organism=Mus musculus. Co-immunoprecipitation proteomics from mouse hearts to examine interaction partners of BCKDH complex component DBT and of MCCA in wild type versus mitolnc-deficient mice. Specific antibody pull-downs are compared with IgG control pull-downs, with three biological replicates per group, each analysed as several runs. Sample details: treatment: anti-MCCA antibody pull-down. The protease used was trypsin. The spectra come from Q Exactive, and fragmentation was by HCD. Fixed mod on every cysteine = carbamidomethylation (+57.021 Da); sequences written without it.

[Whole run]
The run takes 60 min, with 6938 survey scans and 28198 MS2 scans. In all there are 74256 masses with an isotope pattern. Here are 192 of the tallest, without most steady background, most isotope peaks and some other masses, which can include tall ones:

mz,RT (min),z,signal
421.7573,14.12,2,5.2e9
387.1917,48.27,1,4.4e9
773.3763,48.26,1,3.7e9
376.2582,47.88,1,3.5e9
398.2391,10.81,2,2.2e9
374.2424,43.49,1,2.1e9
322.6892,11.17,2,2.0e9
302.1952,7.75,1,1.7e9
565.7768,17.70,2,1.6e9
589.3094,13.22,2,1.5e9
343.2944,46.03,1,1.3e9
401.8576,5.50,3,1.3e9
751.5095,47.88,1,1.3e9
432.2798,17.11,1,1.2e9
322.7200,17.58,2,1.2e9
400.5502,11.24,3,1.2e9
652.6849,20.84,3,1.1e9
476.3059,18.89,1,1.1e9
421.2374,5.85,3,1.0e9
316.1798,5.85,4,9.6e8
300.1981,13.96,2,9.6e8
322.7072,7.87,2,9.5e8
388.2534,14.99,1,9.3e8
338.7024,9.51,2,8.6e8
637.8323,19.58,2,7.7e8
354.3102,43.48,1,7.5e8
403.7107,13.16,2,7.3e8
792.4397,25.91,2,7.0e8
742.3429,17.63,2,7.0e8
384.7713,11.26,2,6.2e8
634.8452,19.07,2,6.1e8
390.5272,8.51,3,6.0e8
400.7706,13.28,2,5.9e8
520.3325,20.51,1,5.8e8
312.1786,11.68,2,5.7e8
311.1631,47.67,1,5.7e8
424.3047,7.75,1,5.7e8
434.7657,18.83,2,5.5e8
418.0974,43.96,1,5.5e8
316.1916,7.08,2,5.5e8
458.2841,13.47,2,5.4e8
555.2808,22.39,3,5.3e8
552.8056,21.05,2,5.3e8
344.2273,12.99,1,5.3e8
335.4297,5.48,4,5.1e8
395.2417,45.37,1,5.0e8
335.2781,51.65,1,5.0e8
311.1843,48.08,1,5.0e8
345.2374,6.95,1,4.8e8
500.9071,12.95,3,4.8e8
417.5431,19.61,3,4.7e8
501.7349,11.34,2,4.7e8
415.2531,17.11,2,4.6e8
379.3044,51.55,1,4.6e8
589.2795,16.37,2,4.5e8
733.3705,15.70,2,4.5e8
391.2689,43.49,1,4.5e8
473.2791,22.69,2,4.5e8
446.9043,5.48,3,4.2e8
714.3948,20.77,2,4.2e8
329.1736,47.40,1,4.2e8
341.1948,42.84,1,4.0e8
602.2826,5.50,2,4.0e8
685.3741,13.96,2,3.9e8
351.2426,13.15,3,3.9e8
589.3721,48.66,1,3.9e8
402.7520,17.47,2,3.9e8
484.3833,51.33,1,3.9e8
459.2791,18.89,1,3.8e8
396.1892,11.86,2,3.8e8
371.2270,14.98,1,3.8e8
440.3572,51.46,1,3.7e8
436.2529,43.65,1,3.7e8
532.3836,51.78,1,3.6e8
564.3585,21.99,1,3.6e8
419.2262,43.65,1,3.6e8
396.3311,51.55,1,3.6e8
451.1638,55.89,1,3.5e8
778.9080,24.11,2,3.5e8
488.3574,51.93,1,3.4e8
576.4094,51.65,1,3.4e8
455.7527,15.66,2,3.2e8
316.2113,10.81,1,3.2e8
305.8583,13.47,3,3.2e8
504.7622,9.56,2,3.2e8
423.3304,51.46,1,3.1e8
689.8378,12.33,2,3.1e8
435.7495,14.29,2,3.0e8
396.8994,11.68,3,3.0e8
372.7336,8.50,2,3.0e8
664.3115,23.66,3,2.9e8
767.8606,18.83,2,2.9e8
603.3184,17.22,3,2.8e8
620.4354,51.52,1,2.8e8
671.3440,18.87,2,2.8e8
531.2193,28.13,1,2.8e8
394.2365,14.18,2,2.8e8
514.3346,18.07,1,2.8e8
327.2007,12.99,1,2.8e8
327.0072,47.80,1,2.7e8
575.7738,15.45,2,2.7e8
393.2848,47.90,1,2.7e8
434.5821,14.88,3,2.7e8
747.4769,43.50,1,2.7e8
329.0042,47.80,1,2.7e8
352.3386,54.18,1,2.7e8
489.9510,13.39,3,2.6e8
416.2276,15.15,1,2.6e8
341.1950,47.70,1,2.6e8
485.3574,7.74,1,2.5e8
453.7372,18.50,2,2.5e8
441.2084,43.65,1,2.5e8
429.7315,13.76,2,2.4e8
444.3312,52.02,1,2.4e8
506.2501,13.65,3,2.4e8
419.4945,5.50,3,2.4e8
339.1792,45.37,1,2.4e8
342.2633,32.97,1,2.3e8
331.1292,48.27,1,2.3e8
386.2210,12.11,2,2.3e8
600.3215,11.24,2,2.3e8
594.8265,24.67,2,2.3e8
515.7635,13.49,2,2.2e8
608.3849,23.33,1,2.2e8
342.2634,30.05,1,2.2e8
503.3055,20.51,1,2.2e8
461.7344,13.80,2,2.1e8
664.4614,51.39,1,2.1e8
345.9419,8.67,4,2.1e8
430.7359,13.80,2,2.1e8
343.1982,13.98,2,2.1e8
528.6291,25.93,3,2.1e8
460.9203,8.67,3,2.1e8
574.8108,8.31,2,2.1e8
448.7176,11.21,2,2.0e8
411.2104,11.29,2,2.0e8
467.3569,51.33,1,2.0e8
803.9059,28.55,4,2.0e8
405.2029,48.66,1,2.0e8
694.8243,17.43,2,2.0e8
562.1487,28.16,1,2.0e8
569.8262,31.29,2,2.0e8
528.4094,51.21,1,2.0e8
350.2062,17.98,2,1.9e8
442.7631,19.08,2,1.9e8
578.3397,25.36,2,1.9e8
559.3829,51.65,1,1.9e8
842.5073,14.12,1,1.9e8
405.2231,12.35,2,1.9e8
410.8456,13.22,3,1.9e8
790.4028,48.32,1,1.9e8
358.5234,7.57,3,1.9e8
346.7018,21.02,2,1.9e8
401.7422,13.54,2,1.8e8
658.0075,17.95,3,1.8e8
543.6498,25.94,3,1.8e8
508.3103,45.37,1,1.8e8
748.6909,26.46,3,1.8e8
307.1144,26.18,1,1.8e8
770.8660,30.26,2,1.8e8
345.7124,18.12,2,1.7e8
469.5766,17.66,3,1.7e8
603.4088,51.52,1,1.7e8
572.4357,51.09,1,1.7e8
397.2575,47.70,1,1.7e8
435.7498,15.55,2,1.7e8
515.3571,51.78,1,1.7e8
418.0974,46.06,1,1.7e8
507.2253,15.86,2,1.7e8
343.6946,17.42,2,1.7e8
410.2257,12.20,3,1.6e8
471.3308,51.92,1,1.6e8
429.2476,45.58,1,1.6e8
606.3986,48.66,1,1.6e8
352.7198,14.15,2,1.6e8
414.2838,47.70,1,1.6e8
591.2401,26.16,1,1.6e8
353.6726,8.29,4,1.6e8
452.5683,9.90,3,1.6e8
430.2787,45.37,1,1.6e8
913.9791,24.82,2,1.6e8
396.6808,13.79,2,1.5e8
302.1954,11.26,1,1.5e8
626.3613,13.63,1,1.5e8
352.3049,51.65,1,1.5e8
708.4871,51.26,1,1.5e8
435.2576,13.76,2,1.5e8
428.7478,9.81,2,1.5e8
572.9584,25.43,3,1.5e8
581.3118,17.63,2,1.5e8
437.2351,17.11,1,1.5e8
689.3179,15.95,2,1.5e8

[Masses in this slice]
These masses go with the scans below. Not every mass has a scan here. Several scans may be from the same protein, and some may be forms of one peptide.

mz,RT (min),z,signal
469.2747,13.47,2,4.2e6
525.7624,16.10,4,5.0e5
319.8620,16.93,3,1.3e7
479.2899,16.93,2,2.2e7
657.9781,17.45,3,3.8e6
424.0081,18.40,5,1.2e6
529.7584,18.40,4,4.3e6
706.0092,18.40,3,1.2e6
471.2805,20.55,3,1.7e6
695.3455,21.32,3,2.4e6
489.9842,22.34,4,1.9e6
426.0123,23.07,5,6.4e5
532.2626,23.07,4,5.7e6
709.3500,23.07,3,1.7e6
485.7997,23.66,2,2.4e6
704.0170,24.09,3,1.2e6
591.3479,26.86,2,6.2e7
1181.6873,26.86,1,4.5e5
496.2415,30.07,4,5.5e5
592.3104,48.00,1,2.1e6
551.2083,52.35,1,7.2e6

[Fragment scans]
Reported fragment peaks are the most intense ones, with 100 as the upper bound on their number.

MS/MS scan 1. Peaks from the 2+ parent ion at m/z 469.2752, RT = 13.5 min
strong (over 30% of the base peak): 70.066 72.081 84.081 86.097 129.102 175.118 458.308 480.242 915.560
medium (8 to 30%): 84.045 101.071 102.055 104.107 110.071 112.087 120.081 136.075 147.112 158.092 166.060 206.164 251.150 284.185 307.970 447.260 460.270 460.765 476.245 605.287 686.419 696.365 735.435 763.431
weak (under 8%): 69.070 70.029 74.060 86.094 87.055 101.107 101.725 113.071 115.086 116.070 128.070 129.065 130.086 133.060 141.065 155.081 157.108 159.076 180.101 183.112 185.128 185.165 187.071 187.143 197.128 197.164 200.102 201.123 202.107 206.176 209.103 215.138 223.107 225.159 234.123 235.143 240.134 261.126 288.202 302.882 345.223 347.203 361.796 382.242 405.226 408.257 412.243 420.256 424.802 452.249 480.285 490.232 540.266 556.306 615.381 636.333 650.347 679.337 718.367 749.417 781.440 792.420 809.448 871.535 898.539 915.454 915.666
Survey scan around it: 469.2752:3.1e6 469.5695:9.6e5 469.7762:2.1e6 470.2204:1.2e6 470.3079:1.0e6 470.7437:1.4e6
Peptide candidates: {"KLTDIGIR, carrying a sodium ion in place of a proton (+21.982 Da) at an undetermined site": "high, 90%"}
Marked peaks: [(175.12, "y1"), (288.20, "y2"), (345.22, "y3"), (458.31, "y4"), (696.37, "y6"), (809.45, "y7"), (405.23, "y7^2+"), (480.24, "b4"), (650.35, "b6"), (763.43, "b7"), (157.11, "y1-H2O"), (158.09, "y1-NH3"), (679.34, "y6-NH3"), (792.42, "y7-NH3"), (225.16, "b2-NH3"), (101.11, "a1"), (452.25, "a4"), (735.44, "a7"), (460.27, "precursor-H2O^2+"), (460.77, "precursor-NH3^2+"), (74.06, "Imm-T"), (84.08, "Imm-K-NH3"), (86.10, "Imm-L/I"), (112.09, "Imm-R-NH3")]

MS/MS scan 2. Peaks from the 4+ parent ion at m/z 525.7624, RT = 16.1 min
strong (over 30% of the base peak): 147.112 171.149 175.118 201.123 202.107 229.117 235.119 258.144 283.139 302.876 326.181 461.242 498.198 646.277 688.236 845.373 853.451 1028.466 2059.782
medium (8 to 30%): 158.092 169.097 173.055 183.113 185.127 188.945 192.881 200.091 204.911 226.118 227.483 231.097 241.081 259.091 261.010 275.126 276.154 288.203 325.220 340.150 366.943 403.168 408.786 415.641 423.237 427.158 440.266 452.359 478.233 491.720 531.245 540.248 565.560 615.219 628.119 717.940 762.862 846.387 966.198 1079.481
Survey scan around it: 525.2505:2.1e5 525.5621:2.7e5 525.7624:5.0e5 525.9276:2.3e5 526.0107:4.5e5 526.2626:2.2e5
Peptide candidates: {"KFFQEEVIPHHTEW[Oxidation]EK": "low, 40%"}
Marked peaks: [(147.11, "y1"), (276.15, "y2"), (478.23, "y3"), (845.37, "y6"), (491.72, "y7^2+"), (1079.48, "y8"), (540.25, "y8^2+"), (423.24, "b3"), (258.14, "y2-H2O"), (531.25, "y8-H2O^2+")]

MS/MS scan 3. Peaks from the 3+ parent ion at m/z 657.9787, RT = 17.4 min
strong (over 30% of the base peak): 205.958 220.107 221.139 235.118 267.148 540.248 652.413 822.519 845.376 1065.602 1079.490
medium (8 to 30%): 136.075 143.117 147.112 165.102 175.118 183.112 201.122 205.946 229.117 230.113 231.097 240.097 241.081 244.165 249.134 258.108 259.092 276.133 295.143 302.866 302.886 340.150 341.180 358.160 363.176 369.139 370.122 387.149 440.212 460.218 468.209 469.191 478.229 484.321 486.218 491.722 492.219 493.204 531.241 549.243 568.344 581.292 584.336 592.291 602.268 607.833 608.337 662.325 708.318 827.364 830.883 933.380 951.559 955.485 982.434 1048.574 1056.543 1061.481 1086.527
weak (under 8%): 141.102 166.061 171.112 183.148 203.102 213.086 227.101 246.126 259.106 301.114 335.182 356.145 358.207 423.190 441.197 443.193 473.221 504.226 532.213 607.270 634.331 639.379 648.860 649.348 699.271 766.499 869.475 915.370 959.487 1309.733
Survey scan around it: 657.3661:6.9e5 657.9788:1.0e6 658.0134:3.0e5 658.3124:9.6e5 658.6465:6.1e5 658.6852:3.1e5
Peptide candidates: {"FFQEEVIPHHTEW[Oxidation]EK": "moderate, 75%"}
Marked peaks: [(147.11, "y1"), (478.23, "y3"), (607.27, "y4"), (708.32, "y5"), (845.38, "y6"), (423.19, "y6^2+"), (982.43, "y7"), (491.72, "y7^2+"), (1079.49, "y8"), (540.25, "y8^2+"), (295.14, "b2"), (460.22, "y3-H2O"), (827.36, "y6-H2O"), (1061.48, "y8-H2O"), (531.24, "y8-H2O^2+"), (830.88, "y13-NH3^2+"), (267.15, "a2"), (340.15, "internal-EEV-H2O"), (358.16, "internal-EEV"), (369.14, "internal-QEE-H2O"), (387.15, "internal-QEE"), (473.22, "internal-PHHT"), (486.22, "internal-QEEV"), (602.27, "internal-PHHTE")]

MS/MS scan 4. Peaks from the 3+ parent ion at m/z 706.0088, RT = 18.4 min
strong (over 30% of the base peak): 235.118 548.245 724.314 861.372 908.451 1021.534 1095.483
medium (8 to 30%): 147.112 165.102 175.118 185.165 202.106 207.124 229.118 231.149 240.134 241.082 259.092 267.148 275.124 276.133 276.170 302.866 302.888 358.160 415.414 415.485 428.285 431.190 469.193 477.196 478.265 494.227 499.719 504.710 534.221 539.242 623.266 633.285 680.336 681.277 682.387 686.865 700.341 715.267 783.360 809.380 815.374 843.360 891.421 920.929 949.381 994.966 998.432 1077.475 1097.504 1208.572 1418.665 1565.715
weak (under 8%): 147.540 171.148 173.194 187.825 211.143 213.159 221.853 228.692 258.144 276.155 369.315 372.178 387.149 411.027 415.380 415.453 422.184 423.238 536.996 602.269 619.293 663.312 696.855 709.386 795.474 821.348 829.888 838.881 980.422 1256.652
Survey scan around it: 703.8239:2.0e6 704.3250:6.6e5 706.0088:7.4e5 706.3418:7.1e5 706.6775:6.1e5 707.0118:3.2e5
Peptide candidates: {"KFFQEEVIPHHTEW[Dioxidation]EK": "high, 90%"}
Marked peaks: [(147.11, "y1"), (276.16, "y2"), (494.23, "y3"), (623.27, "y4"), (724.31, "y5"), (861.37, "y6"), (431.19, "y6^2+"), (998.43, "y7"), (499.72, "y7^2+"), (1095.48, "y8"), (548.25, "y8^2+"), (1208.57, "y9"), (1565.72, "y12"), (783.36, "y12^2+"), (276.17, "b2"), (423.24, "b3"), (680.34, "b5"), (809.38, "b6"), (908.45, "b7"), (1021.53, "b8"), (696.86, "b11^2+"), (920.93, "b14^2+"), (258.14, "y2-H2O"), (477.20, "y3-NH3"), (843.36, "y6-H2O"), (422.18, "y6-H2O^2+"), (980.42, "y7-H2O"), (1077.48, "y8-H2O"), (539.24, "y8-H2O^2+"), (1418.67, "y11-H2O"), (838.88, "y13-NH3^2+"), (267.15, "b4-H2O^2+"), (663.31, "b5-NH3"), (891.42, "b7-NH3"), (185.17, "internal-VI-CO"), (207.12, "internal-PH-CO"), (211.14, "internal-IP"), (213.16, "internal-VI"), (229.12, "internal-EV"), (235.12, "internal-PH"), (241.08, "internal-EE-H2O"), (259.09, "internal-EE"), (275.12, "internal-HH"), (276.13, "internal-FQ"), (358.16, "internal-EEV"), (372.18, "internal-PHH"), (387.15, "internal-QEE"), (534.22, "internal-FQEE"), (602.27, "internal-PHHTE")]

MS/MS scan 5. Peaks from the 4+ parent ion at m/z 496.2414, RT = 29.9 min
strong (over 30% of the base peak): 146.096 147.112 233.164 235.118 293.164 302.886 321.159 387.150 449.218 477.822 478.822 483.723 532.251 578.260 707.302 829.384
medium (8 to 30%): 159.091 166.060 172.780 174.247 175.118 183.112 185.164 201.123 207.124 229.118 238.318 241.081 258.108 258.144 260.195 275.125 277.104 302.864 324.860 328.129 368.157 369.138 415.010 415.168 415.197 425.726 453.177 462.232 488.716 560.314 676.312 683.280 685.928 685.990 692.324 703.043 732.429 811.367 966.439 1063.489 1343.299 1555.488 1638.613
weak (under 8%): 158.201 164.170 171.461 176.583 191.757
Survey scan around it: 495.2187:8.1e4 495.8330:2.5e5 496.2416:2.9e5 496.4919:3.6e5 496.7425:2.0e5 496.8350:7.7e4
Peptide candidates: {"[Delta:H(2)C(2)]-FFQEEVIPHHTEWEK": "high, 90%"}
Marked peaks: [(147.11, "y1"), (462.23, "y3"), (692.32, "y5"), (829.38, "y6"), (415.20, "y6^2+"), (966.44, "y7"), (483.72, "y7^2+"), (1063.49, "y8"), (532.25, "y8^2+"), (321.16, "b2"), (449.22, "b3"), (578.26, "b4"), (707.30, "b5"), (258.14, "y2-H2O"), (811.37, "y6-H2O"), (146.10, "a1"), (293.16, "a2"), (201.12, "internal-EV-CO"), (207.12, "internal-PH-CO"), (229.12, "internal-EV"), (235.12, "internal-PH"), (258.11, "internal-QE"), (275.13, "internal-HH"), (368.16, "internal-HTE"), (369.14, "internal-QEE-H2O"), (387.15, "internal-QEE"), (159.09, "Imm-W")]

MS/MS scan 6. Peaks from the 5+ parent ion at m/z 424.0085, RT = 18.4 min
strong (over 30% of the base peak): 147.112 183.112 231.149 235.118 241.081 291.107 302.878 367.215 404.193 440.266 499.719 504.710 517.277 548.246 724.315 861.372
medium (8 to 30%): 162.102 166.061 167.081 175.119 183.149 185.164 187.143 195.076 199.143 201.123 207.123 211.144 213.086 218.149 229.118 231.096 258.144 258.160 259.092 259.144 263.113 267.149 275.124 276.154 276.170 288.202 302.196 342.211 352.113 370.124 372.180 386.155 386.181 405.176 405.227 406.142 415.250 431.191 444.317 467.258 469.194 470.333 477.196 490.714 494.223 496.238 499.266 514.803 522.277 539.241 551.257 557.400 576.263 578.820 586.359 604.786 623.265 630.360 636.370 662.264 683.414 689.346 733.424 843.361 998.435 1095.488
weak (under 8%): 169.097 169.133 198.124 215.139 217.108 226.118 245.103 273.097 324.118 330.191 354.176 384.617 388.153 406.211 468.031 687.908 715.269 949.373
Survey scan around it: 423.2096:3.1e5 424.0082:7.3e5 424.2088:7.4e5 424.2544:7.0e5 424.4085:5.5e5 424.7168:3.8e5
The same neutral mass as scan 4, at another charge and at about the same time. Recurring here: that scan's y4, y5, y6, y6^2+, y7, y7^2+, y8 and y8^2+.
Peptide candidates: {"KFFQEEVIPHHTEW[Dioxidation]EK": "high, 90%"}
Marked peaks: [(147.11, "y1"), (276.15, "y2"), (494.22, "y3"), (623.27, "y4"), (724.32, "y5"), (861.37, "y6"), (431.19, "y6^2+"), (998.44, "y7"), (499.72, "y7^2+"), (1095.49, "y8"), (548.25, "y8^2+"), (604.79, "y9^2+"), (276.17, "b2"), (258.14, "y2-H2O"), (477.20, "y3-NH3"), (843.36, "y6-H2O"), (490.71, "y7-H2O^2+"), (539.24, "y8-H2O^2+"), (258.16, "b2-H2O"), (259.14, "b2-NH3"), (405.23, "b3-H2O"), (406.21, "b3-NH3"), (267.15, "b4-H2O^2+"), (372.18, "internal-PHH"), (405.18, "internal-FQE")]

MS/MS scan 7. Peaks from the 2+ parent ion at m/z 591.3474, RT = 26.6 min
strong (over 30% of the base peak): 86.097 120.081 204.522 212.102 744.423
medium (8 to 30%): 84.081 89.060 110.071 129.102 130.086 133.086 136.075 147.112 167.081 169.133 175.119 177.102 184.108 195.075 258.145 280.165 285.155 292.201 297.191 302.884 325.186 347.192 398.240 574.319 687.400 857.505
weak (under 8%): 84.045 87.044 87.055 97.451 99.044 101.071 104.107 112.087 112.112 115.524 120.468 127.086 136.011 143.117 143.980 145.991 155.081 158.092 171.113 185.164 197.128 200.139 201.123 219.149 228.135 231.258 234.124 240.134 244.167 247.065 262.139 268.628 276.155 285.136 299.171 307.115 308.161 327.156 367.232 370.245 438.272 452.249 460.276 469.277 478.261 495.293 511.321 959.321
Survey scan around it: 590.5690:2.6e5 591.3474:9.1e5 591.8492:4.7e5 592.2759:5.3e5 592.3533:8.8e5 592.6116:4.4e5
Peptide candidates: {"[Delta:H(2)C(2)]-QGLLGINIAEK": "high, 90%"}
Marked peaks: [(147.11, "y1"), (276.16, "y2"), (347.19, "y3"), (460.28, "y4"), (574.32, "y5"), (687.40, "y6"), (744.42, "y7"), (857.51, "y8"), (155.08, "b1"), (212.10, "b2"), (325.19, "b3"), (438.27, "b4"), (495.29, "b5"), (129.10, "y1-H2O"), (130.09, "y1-NH3"), (258.15, "y2-H2O"), (195.08, "b2-NH3"), (308.16, "b3-NH3"), (478.26, "b5-NH3"), (127.09, "a1"), (184.11, "a2"), (297.19, "a3"), (143.12, "internal-GL-CO"), (171.11, "internal-GL"), (200.14, "internal-IN-CO"), (228.14, "internal-IN"), (285.16, "internal-GIN"), (299.17, "internal-NIA"), (398.24, "internal-LGIN"), (84.05, "Imm-E-H2O"), (84.08, "Imm-K-NH3"), (86.10, "Imm-L/I"), (87.06, "Imm-N"), (101.07, "Imm-Q")]

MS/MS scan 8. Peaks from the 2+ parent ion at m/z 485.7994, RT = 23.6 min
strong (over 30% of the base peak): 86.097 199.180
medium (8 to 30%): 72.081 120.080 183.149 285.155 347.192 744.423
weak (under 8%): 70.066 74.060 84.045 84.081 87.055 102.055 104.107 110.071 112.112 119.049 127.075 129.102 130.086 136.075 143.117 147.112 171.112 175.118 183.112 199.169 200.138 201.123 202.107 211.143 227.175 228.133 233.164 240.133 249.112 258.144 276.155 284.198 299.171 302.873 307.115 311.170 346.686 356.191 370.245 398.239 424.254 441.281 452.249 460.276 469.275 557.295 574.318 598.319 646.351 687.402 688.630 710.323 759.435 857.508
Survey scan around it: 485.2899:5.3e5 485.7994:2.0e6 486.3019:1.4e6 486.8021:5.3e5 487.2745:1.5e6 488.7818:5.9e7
Compared with scan 7, the neutral mass is about 211.10 Da lighter. The peaks in common include scan 7's y1, y2, y3, y4, y5, y6, y7 and y8. Shifted by that mass: that scan's b4 to 227.18 (b2 here), b5 to 284.20 (b3 here).
Peptide candidates: {"LLGINIAEK": "very high, 99%"}
Marked peaks: [(147.11, "y1"), (276.16, "y2"), (347.19, "y3"), (460.28, "y4"), (574.32, "y5"), (687.40, "y6"), (744.42, "y7"), (857.51, "y8"), (227.18, "b2"), (284.20, "b3"), (129.10, "y1-H2O"), (130.09, "y1-NH3"), (258.14, "y2-H2O"), (557.30, "y5-NH3"), (199.18, "a2"), (143.12, "internal-LG-CO"), (171.11, "internal-LG"), (200.14, "internal-IN-CO"), (228.13, "internal-IN"), (285.16, "internal-GIN"), (299.17, "internal-NIA"), (398.24, "internal-LGIN"), (84.05, "Imm-E-H2O"), (84.08, "Imm-K-NH3"), (86.10, "Imm-L/I"), (87.06, "Imm-N"), (102.06, "Imm-E")]

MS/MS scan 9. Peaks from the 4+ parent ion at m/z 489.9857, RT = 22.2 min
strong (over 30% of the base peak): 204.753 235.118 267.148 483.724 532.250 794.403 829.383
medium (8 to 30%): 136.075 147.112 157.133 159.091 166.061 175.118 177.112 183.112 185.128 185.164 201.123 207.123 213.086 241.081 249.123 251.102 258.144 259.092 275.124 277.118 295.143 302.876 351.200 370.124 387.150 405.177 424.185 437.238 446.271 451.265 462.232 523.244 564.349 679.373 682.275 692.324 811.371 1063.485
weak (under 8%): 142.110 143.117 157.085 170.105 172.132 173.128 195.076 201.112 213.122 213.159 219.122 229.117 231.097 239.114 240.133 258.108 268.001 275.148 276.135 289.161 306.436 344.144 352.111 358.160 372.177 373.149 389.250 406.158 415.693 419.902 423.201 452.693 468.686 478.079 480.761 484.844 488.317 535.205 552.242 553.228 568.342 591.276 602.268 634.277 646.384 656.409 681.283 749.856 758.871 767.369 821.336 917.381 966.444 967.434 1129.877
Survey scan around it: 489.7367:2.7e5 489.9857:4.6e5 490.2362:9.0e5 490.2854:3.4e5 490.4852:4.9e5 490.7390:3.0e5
Peptide candidates: {"FFQEEVIPHHTEWEK picked at isotope +1": "moderate, 80%", "FFQ[Deamidated]EEVIPHHTEWEK": "very low, 10%"}
Deamidation and a 13C precursor both add about 1 Da.
Marked peaks (best match): [(147.11, "y1"), (462.23, "y3"), (591.28, "y4"), (692.32, "y5"), (829.38, "y6"), (966.44, "y7"), (483.72, "y7^2+"), (1063.49, "y8"), (532.25, "y8^2+"), (767.37, "y12^2+"), (295.14, "b2"), (423.20, "b3"), (552.24, "b4"), (681.28, "b5"), (258.14, "y2-H2O"), (811.37, "y6-H2O"), (523.24, "y8-H2O^2+"), (267.15, "a2"), (358.16, "internal-EEV"), (372.18, "internal-PHH"), (387.15, "internal-QEE"), (405.18, "internal-FQE"), (602.27, "internal-PHHTE"), (159.09, "Imm-W")]

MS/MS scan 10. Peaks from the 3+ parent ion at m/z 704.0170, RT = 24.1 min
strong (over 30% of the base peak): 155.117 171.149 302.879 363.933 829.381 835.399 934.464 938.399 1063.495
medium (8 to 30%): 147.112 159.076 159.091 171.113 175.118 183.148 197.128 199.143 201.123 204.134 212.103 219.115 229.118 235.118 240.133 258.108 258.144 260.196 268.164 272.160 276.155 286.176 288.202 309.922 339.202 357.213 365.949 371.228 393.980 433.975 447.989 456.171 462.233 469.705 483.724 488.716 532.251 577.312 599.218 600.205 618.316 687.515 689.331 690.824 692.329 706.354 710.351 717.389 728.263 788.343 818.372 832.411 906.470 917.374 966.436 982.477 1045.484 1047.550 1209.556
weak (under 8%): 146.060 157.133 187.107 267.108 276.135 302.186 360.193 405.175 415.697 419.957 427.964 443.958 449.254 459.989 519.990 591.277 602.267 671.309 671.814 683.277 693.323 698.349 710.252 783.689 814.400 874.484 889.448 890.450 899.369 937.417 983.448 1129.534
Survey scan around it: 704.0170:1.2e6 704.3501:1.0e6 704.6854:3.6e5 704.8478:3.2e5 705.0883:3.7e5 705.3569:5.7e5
Compared with scan 5, the neutral mass is about 128.09 Da heavier. Shared peaks include scan 5's y1, y3, y5, y6, y7, y7^2+, y8 and y8^2+. Moved by the same mass: that scan's b2 to 449.25 (b3 here), b3 to 577.31 (b4 here), b4 to 706.35 (b5 here), b5 to 835.40 (b6 here).
Peptide candidates: {"[Delta:H(2)C(2)]-KFFQEEVIPHHTEWEK": "high, 90%"}
Marked peaks: [(147.11, "y1"), (276.16, "y2"), (462.23, "y3"), (591.28, "y4"), (692.33, "y5"), (829.38, "y6"), (966.44, "y7"), (483.72, "y7^2+"), (1063.50, "y8"), (532.25, "y8^2+"), (155.12, "b1"), (302.19, "b2"), (449.25, "b3"), (577.31, "b4"), (706.35, "b5"), (835.40, "b6"), (934.46, "b7"), (1047.55, "b8"), (982.48, "b15^2+"), (258.14, "y2-H2O"), (1045.48, "y8-H2O"), (689.33, "b5-NH3"), (818.37, "b6-NH3"), (906.47, "a7"), (405.18, "internal-FQE"), (602.27, "internal-PHHTE"), (788.34, "internal-PHHTEW"), (159.09, "Imm-W")]

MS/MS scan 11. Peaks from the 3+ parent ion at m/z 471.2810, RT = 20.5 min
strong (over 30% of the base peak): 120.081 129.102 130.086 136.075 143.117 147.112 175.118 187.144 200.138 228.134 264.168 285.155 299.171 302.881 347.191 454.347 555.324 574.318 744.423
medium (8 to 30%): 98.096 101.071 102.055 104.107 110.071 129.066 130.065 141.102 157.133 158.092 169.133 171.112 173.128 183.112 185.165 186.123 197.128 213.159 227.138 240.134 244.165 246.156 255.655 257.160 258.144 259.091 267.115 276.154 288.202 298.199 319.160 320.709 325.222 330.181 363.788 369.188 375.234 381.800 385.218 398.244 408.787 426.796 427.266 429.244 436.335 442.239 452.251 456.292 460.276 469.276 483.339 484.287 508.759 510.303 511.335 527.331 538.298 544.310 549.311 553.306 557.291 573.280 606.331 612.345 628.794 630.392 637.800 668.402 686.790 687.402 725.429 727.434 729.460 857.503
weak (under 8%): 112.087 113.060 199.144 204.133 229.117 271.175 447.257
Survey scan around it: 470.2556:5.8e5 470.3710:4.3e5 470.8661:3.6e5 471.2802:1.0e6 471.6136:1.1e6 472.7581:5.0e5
Against scan 8, the neutral mass is about 441.24 Da heavier. Recurring here: that scan's y1, y2, y3, y4, y5, y6, y7 and y8. Shifted by that mass: scan 8's b2 to 668.40 (b7 here), b3 to 725.43 (b8 here).
Peptide candidates: {"AGKQGLLGINIAEK": "very high, 99%"}
Marked peaks: [(147.11, "y1"), (276.15, "y2"), (347.19, "y3"), (460.28, "y4"), (574.32, "y5"), (687.40, "y6"), (744.42, "y7"), (857.50, "y8"), (129.07, "b2"), (257.16, "b3"), (385.22, "b4"), (442.24, "b5"), (555.32, "b6"), (668.40, "b7"), (725.43, "b8"), (129.10, "y1-H2O"), (130.09, "y1-NH3"), (258.14, "y2-H2O"), (557.29, "y5-NH3"), (240.13, "b3-NH3"), (120.08, "b3-H2O^2+"), (538.30, "b6-NH3"), (101.07, "a2"), (527.33, "a6"), (285.16, "internal-GIN"), (299.17, "internal-QGL"), (427.27, "internal-KQGL"), (102.06, "Imm-E")]

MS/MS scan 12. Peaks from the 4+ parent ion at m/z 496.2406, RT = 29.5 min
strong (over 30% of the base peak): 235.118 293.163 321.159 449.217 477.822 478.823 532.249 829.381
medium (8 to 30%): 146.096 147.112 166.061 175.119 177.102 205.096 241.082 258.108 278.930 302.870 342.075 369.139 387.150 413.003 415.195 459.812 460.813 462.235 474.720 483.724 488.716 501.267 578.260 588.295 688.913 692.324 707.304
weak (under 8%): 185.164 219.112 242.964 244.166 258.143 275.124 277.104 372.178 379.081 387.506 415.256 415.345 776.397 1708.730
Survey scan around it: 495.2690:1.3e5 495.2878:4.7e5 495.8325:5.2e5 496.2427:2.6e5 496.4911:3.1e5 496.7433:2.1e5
Same precursor as scan 5 and at about the same time. The peaks in common include scan 5's b5, y1, y3, y5, y6, y6^2+, y7^2+ and y8^2+.
Peptide candidates: {"[Delta:H(2)C(2)]-FFQEEVIPHHTEWEK": "high, 90%"}
Marked peaks: [(147.11, "y1"), (462.24, "y3"), (692.32, "y5"), (829.38, "y6"), (415.20, "y6^2+"), (483.72, "y7^2+"), (532.25, "y8^2+"), (321.16, "b2"), (449.22, "b3"), (578.26, "b4"), (707.30, "b5"), (258.14, "y2-H2O"), (474.72, "y7-H2O^2+"), (146.10, "a1"), (293.16, "a2"), (369.14, "internal-QEE-H2O"), (372.18, "internal-PHH"), (387.15, "internal-QEE")]

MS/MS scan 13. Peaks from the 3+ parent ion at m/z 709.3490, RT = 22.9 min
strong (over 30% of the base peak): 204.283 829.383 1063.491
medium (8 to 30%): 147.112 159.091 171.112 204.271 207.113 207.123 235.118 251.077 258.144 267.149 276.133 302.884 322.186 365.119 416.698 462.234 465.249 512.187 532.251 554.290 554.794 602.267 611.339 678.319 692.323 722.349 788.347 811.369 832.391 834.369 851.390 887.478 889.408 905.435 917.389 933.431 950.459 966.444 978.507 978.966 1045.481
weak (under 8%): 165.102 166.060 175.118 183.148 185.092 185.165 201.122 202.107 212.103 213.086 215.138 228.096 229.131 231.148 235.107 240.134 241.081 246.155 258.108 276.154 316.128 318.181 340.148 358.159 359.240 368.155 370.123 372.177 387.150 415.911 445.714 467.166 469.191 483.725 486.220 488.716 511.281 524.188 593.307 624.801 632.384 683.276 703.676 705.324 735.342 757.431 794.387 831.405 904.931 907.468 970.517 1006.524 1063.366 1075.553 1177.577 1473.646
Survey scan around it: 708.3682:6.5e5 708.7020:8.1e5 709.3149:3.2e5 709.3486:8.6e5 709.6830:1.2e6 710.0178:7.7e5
Compared with scan 10, this peptide measures about 16.00 Da heavier. The peaks in common include that scan's y2, y3, y5, y6, y7, y7^2+, y8 and y8^2+. Shifted by that mass: scan 10's b1 to 171.11, b2 to 318.18, b3 to 465.25, b4 to 593.31, b5 to 722.35.
Peptide candidates: {"[Acetyl]-KFFQEEVIPHHTEWEK": "high, 90%"}
Marked peaks: [(147.11, "y1"), (276.15, "y2"), (462.23, "y3"), (692.32, "y5"), (829.38, "y6"), (966.44, "y7"), (483.73, "y7^2+"), (1063.49, "y8"), (532.25, "y8^2+"), (831.41, "y13^2+"), (904.93, "y14^2+"), (171.11, "b1"), (318.18, "b2"), (465.25, "b3"), (593.31, "b4"), (722.35, "b5"), (851.39, "b6"), (950.46, "b7"), (258.14, "y2-H2O"), (811.37, "y6-H2O"), (1045.48, "y8-H2O"), (705.32, "b5-NH3"), (834.37, "b6-NH3"), (933.43, "b7-NH3"), (703.68, "precursor-NH3^3+"), (340.15, "internal-EEV-H2O"), (358.16, "internal-EEV"), (368.16, "internal-HTE"), (372.18, "internal-PHH"), (387.15, "internal-QEE"), (486.22, "internal-QEEV"), (602.27, "internal-PHHTE"), (788.35, "internal-PHHTEW"), (159.09, "Imm-W"), (905.44, "y14^2+ isotope")]

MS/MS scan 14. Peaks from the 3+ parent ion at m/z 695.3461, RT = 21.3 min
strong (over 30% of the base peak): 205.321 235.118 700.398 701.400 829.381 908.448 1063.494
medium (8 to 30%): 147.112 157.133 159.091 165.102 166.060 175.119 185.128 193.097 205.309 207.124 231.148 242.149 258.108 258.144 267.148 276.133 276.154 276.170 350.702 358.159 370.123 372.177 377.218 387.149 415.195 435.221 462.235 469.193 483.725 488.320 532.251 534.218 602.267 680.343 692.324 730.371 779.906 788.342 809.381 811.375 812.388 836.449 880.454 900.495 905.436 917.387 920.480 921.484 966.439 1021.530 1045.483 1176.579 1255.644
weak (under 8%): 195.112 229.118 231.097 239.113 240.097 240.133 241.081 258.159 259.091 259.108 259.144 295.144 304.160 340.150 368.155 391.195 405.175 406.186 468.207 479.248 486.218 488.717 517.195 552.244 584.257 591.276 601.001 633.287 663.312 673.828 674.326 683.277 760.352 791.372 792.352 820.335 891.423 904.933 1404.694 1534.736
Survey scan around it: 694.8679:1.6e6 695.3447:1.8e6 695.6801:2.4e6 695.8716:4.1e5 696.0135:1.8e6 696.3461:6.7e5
Relative to scan 10, this peptide measures about 26.01 Da lighter. Recurring here: that scan's y3, y4, y5, y6, y7, y7^2+, y8 and y8^2+. Moved by the same mass: that scan's b2 to 276.17, b5 to 680.34, b6 to 809.38, b7 to 908.45, b8 to 1021.53.
Peptide candidates: {"KFFQEEVIPHHTEWEK": "very high, 99%"}
Marked peaks: [(147.11, "y1"), (276.15, "y2"), (462.24, "y3"), (591.28, "y4"), (692.32, "y5"), (829.38, "y6"), (415.20, "y6^2+"), (966.44, "y7"), (483.73, "y7^2+"), (1063.49, "y8"), (532.25, "y8^2+"), (1176.58, "y9"), (1404.69, "y11"), (276.17, "b2"), (680.34, "b5"), (809.38, "b6"), (908.45, "b7"), (1021.53, "b8"), (1255.64, "b10"), (904.93, "b14^2+"), (258.14, "y2-H2O"), (811.38, "y6-H2O"), (406.19, "y6-H2O^2+"), (1045.48, "y8-H2O"), (258.16, "b2-H2O"), (259.14, "b2-NH3"), (267.15, "b4-H2O^2+"), (663.31, "b5-NH3"), (791.37, "b6-H2O"), (792.35, "b6-NH3"), (891.42, "b7-NH3"), (880.45, "a7"), (207.12, "internal-PH-CO"), (229.12, "internal-EV"), (231.10, "internal-TE"), (235.12, "internal-PH"), (239.11, "internal-HT"), (240.10, "internal-QE-H2O"), (241.08, "internal-EE-H2O"), (258.11, "internal-QE"), (259.09, "internal-EE"), (276.13, "internal-FQ"), (295.14, "internal-FF"), (340.15, "internal-EEV-H2O"), (358.16, "internal-EEV"), (368.16, "internal-HTE"), (372.18, "internal-PHH"), (387.15, "internal-QEE"), (405.18, "internal-FQE"), (486.22, "internal-QEEV"), (534.22, "internal-FQEE"), (552.24, "internal-FFQE"), (602.27, "internal-PHHTE"), (788.34, "internal-PHHTEW"), (159.09, "Imm-W"), (905.44, "b14^2+ isotope")]

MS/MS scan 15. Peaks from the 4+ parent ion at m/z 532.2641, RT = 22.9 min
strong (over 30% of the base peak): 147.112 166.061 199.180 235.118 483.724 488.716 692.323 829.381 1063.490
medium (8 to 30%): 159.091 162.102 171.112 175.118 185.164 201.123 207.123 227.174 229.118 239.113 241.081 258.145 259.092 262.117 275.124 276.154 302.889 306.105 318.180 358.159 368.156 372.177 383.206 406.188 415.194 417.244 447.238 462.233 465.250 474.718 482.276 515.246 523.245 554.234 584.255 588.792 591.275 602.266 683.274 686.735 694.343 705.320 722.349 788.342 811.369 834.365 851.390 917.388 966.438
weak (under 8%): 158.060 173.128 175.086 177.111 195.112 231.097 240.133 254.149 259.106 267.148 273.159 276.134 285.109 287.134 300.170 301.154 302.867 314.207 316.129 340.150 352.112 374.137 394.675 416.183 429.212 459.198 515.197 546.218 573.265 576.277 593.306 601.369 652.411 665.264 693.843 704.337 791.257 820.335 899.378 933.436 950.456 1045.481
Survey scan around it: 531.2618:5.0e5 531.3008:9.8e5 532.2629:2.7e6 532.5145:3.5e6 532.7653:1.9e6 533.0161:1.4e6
The same neutral mass as scan 13, at another charge and at about the same time. Recurring here: that scan's y1, y2, y3, y5, y6, y7, y7^2+ and y8.
Peptide candidates: {"[Acetyl]-KFFQEEVIPHHTEWEK": "high, 90%"}
Marked peaks: [(147.11, "y1"), (276.15, "y2"), (462.23, "y3"), (591.28, "y4"), (692.32, "y5"), (829.38, "y6"), (415.19, "y6^2+"), (966.44, "y7"), (483.72, "y7^2+"), (1063.49, "y8"), (588.79, "y9^2+"), (171.11, "b1"), (318.18, "b2"), (465.25, "b3"), (593.31, "b4"), (722.35, "b5"), (851.39, "b6"), (950.46, "b7"), (258.15, "y2-H2O"), (573.27, "y4-H2O"), (287.13, "y4-H2O^2+"), (811.37, "y6-H2O"), (406.19, "y6-H2O^2+"), (474.72, "y7-H2O^2+"), (1045.48, "y8-H2O"), (523.25, "y8-H2O^2+"), (693.84, "y11-H2O^2+"), (300.17, "b2-H2O"), (301.15, "b2-NH3"), (447.24, "b3-H2O"), (576.28, "b4-NH3"), (704.34, "b5-H2O"), (705.32, "b5-NH3"), (834.37, "b6-NH3"), (933.44, "b7-NH3"), (201.12, "internal-EV-CO"), (207.12, "internal-PH-CO"), (229.12, "internal-EV"), (231.10, "internal-TE"), (235.12, "internal-PH"), (239.11, "internal-HT"), (241.08, "internal-EE-H2O"), (259.09, "internal-EE"), (275.12, "internal-HH"), (276.13, "internal-FQ"), (316.13, "internal-EW"), (340.15, "internal-EEV-H2O"), (358.16, "internal-EEV"), (368.16, "internal-HTE"), (372.18, "internal-PHH"), (546.22, "internal-TEWE"), (554.23, "internal-HTEW"), (602.27, "internal-PHHTE"), (788.34, "internal-PHHTEW"), (159.09, "Imm-W"), (694.34, "y11-H2O^2+ isotope")]

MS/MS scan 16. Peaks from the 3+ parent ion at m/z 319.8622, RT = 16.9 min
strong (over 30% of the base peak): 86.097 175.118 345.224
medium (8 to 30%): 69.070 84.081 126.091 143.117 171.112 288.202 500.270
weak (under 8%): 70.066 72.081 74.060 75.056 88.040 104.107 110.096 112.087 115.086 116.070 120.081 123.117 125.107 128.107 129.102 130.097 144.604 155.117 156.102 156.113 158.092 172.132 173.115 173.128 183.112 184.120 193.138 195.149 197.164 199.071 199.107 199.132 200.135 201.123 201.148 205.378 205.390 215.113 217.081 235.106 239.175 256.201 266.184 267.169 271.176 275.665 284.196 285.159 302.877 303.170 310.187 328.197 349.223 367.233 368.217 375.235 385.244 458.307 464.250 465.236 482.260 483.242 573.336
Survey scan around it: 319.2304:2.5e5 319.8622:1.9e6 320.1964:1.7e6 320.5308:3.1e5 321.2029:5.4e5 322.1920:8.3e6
Against scan 1, the neutral mass is about 20.03 Da heavier. Shared peaks include that scan's y1, y2, y3 and y4. Shifted by that mass: scan 1's b4 to 500.27.
Peptide candidates: {"[Acetyl]-KLTDIGIR": "high, 90%"}
Marked peaks: [(175.12, "y1"), (288.20, "y2"), (144.60, "y2^2+"), (345.22, "y3"), (173.12, "y3^2+"), (458.31, "y4"), (573.34, "y5"), (171.11, "b1"), (284.20, "b2"), (385.24, "b3"), (500.27, "b4"), (158.09, "y1-NH3"), (271.18, "y2-NH3"), (328.20, "y3-NH3"), (266.18, "b2-H2O"), (267.17, "b2-NH3"), (367.23, "b3-H2O"), (368.22, "b3-NH3"), (184.12, "b3-H2O^2+"), (482.26, "b4-H2O"), (483.24, "b4-NH3"), (143.12, "a1"), (256.20, "a2"), (199.07, "internal-TD-H2O"), (217.08, "internal-TD"), (74.06, "Imm-T"), (84.08, "Imm-K-NH3"), (86.10, "Imm-L/I"), (88.04, "Imm-D"), (112.09, "Imm-R-NH3")]

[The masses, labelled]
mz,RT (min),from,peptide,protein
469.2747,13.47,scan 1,"KLTDIGIR, carrying a sodium ion in place of a proton (+21.982 Da) at an undetermined site",a variant or close relative of Acadl
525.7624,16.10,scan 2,KFFQEEVIPHHTEW[Oxidation]EK (only a guess),"Acadl, if the peptide is right"
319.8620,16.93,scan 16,[Acetyl]-KLTDIGIR,a variant or close relative of Acadl
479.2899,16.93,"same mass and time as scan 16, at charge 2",[Acetyl]-KLTDIGIR,a variant or close relative of Acadl
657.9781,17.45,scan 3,FFQEEVIPHHTEW[Oxidation]EK (uncertain),"Acadl, if the peptide is right"
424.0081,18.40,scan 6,KFFQEEVIPHHTEW[Dioxidation]EK,Acadl
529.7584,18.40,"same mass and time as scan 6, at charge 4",KFFQEEVIPHHTEW[Dioxidation]EK,Acadl
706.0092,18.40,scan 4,KFFQEEVIPHHTEW[Dioxidation]EK,Acadl
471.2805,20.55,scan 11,AGKQGLLGINIAEK,Acadl
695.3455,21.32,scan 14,KFFQEEVIPHHTEWEK,Acadl
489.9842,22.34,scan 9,FFQEEVIPHHTEWEK picked at isotope +1 (uncertain),Acadl
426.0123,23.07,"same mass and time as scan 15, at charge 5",[Acetyl]-KFFQEEVIPHHTEWEK,Acadl
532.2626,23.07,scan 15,[Acetyl]-KFFQEEVIPHHTEWEK,Acadl
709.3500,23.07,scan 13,[Acetyl]-KFFQEEVIPHHTEWEK,Acadl
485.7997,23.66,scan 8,LLGINIAEK,Acadl
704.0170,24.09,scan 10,[Delta:H(2)C(2)]-KFFQEEVIPHHTEWEK,Acadl
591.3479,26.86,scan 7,[Delta:H(2)C(2)]-QGLLGINIAEK,Acadl
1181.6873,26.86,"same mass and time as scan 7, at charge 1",[Delta:H(2)C(2)]-QGLLGINIAEK,Acadl
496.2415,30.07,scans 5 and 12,[Delta:H(2)C(2)]-FFQEEVIPHHTEWEK,Acadl
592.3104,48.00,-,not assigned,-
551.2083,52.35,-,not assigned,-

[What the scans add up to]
- Scans 1, 4, 5, 6, 7, 8, 9, 10, 11, 12, 13, 14, 15 and 16: 6 peptides of Long-chain specific acyl-CoA dehydrogenase, mitochondrial (Acadl, P51174) or of its close relatives. Scans 2 and 3 may belong here too.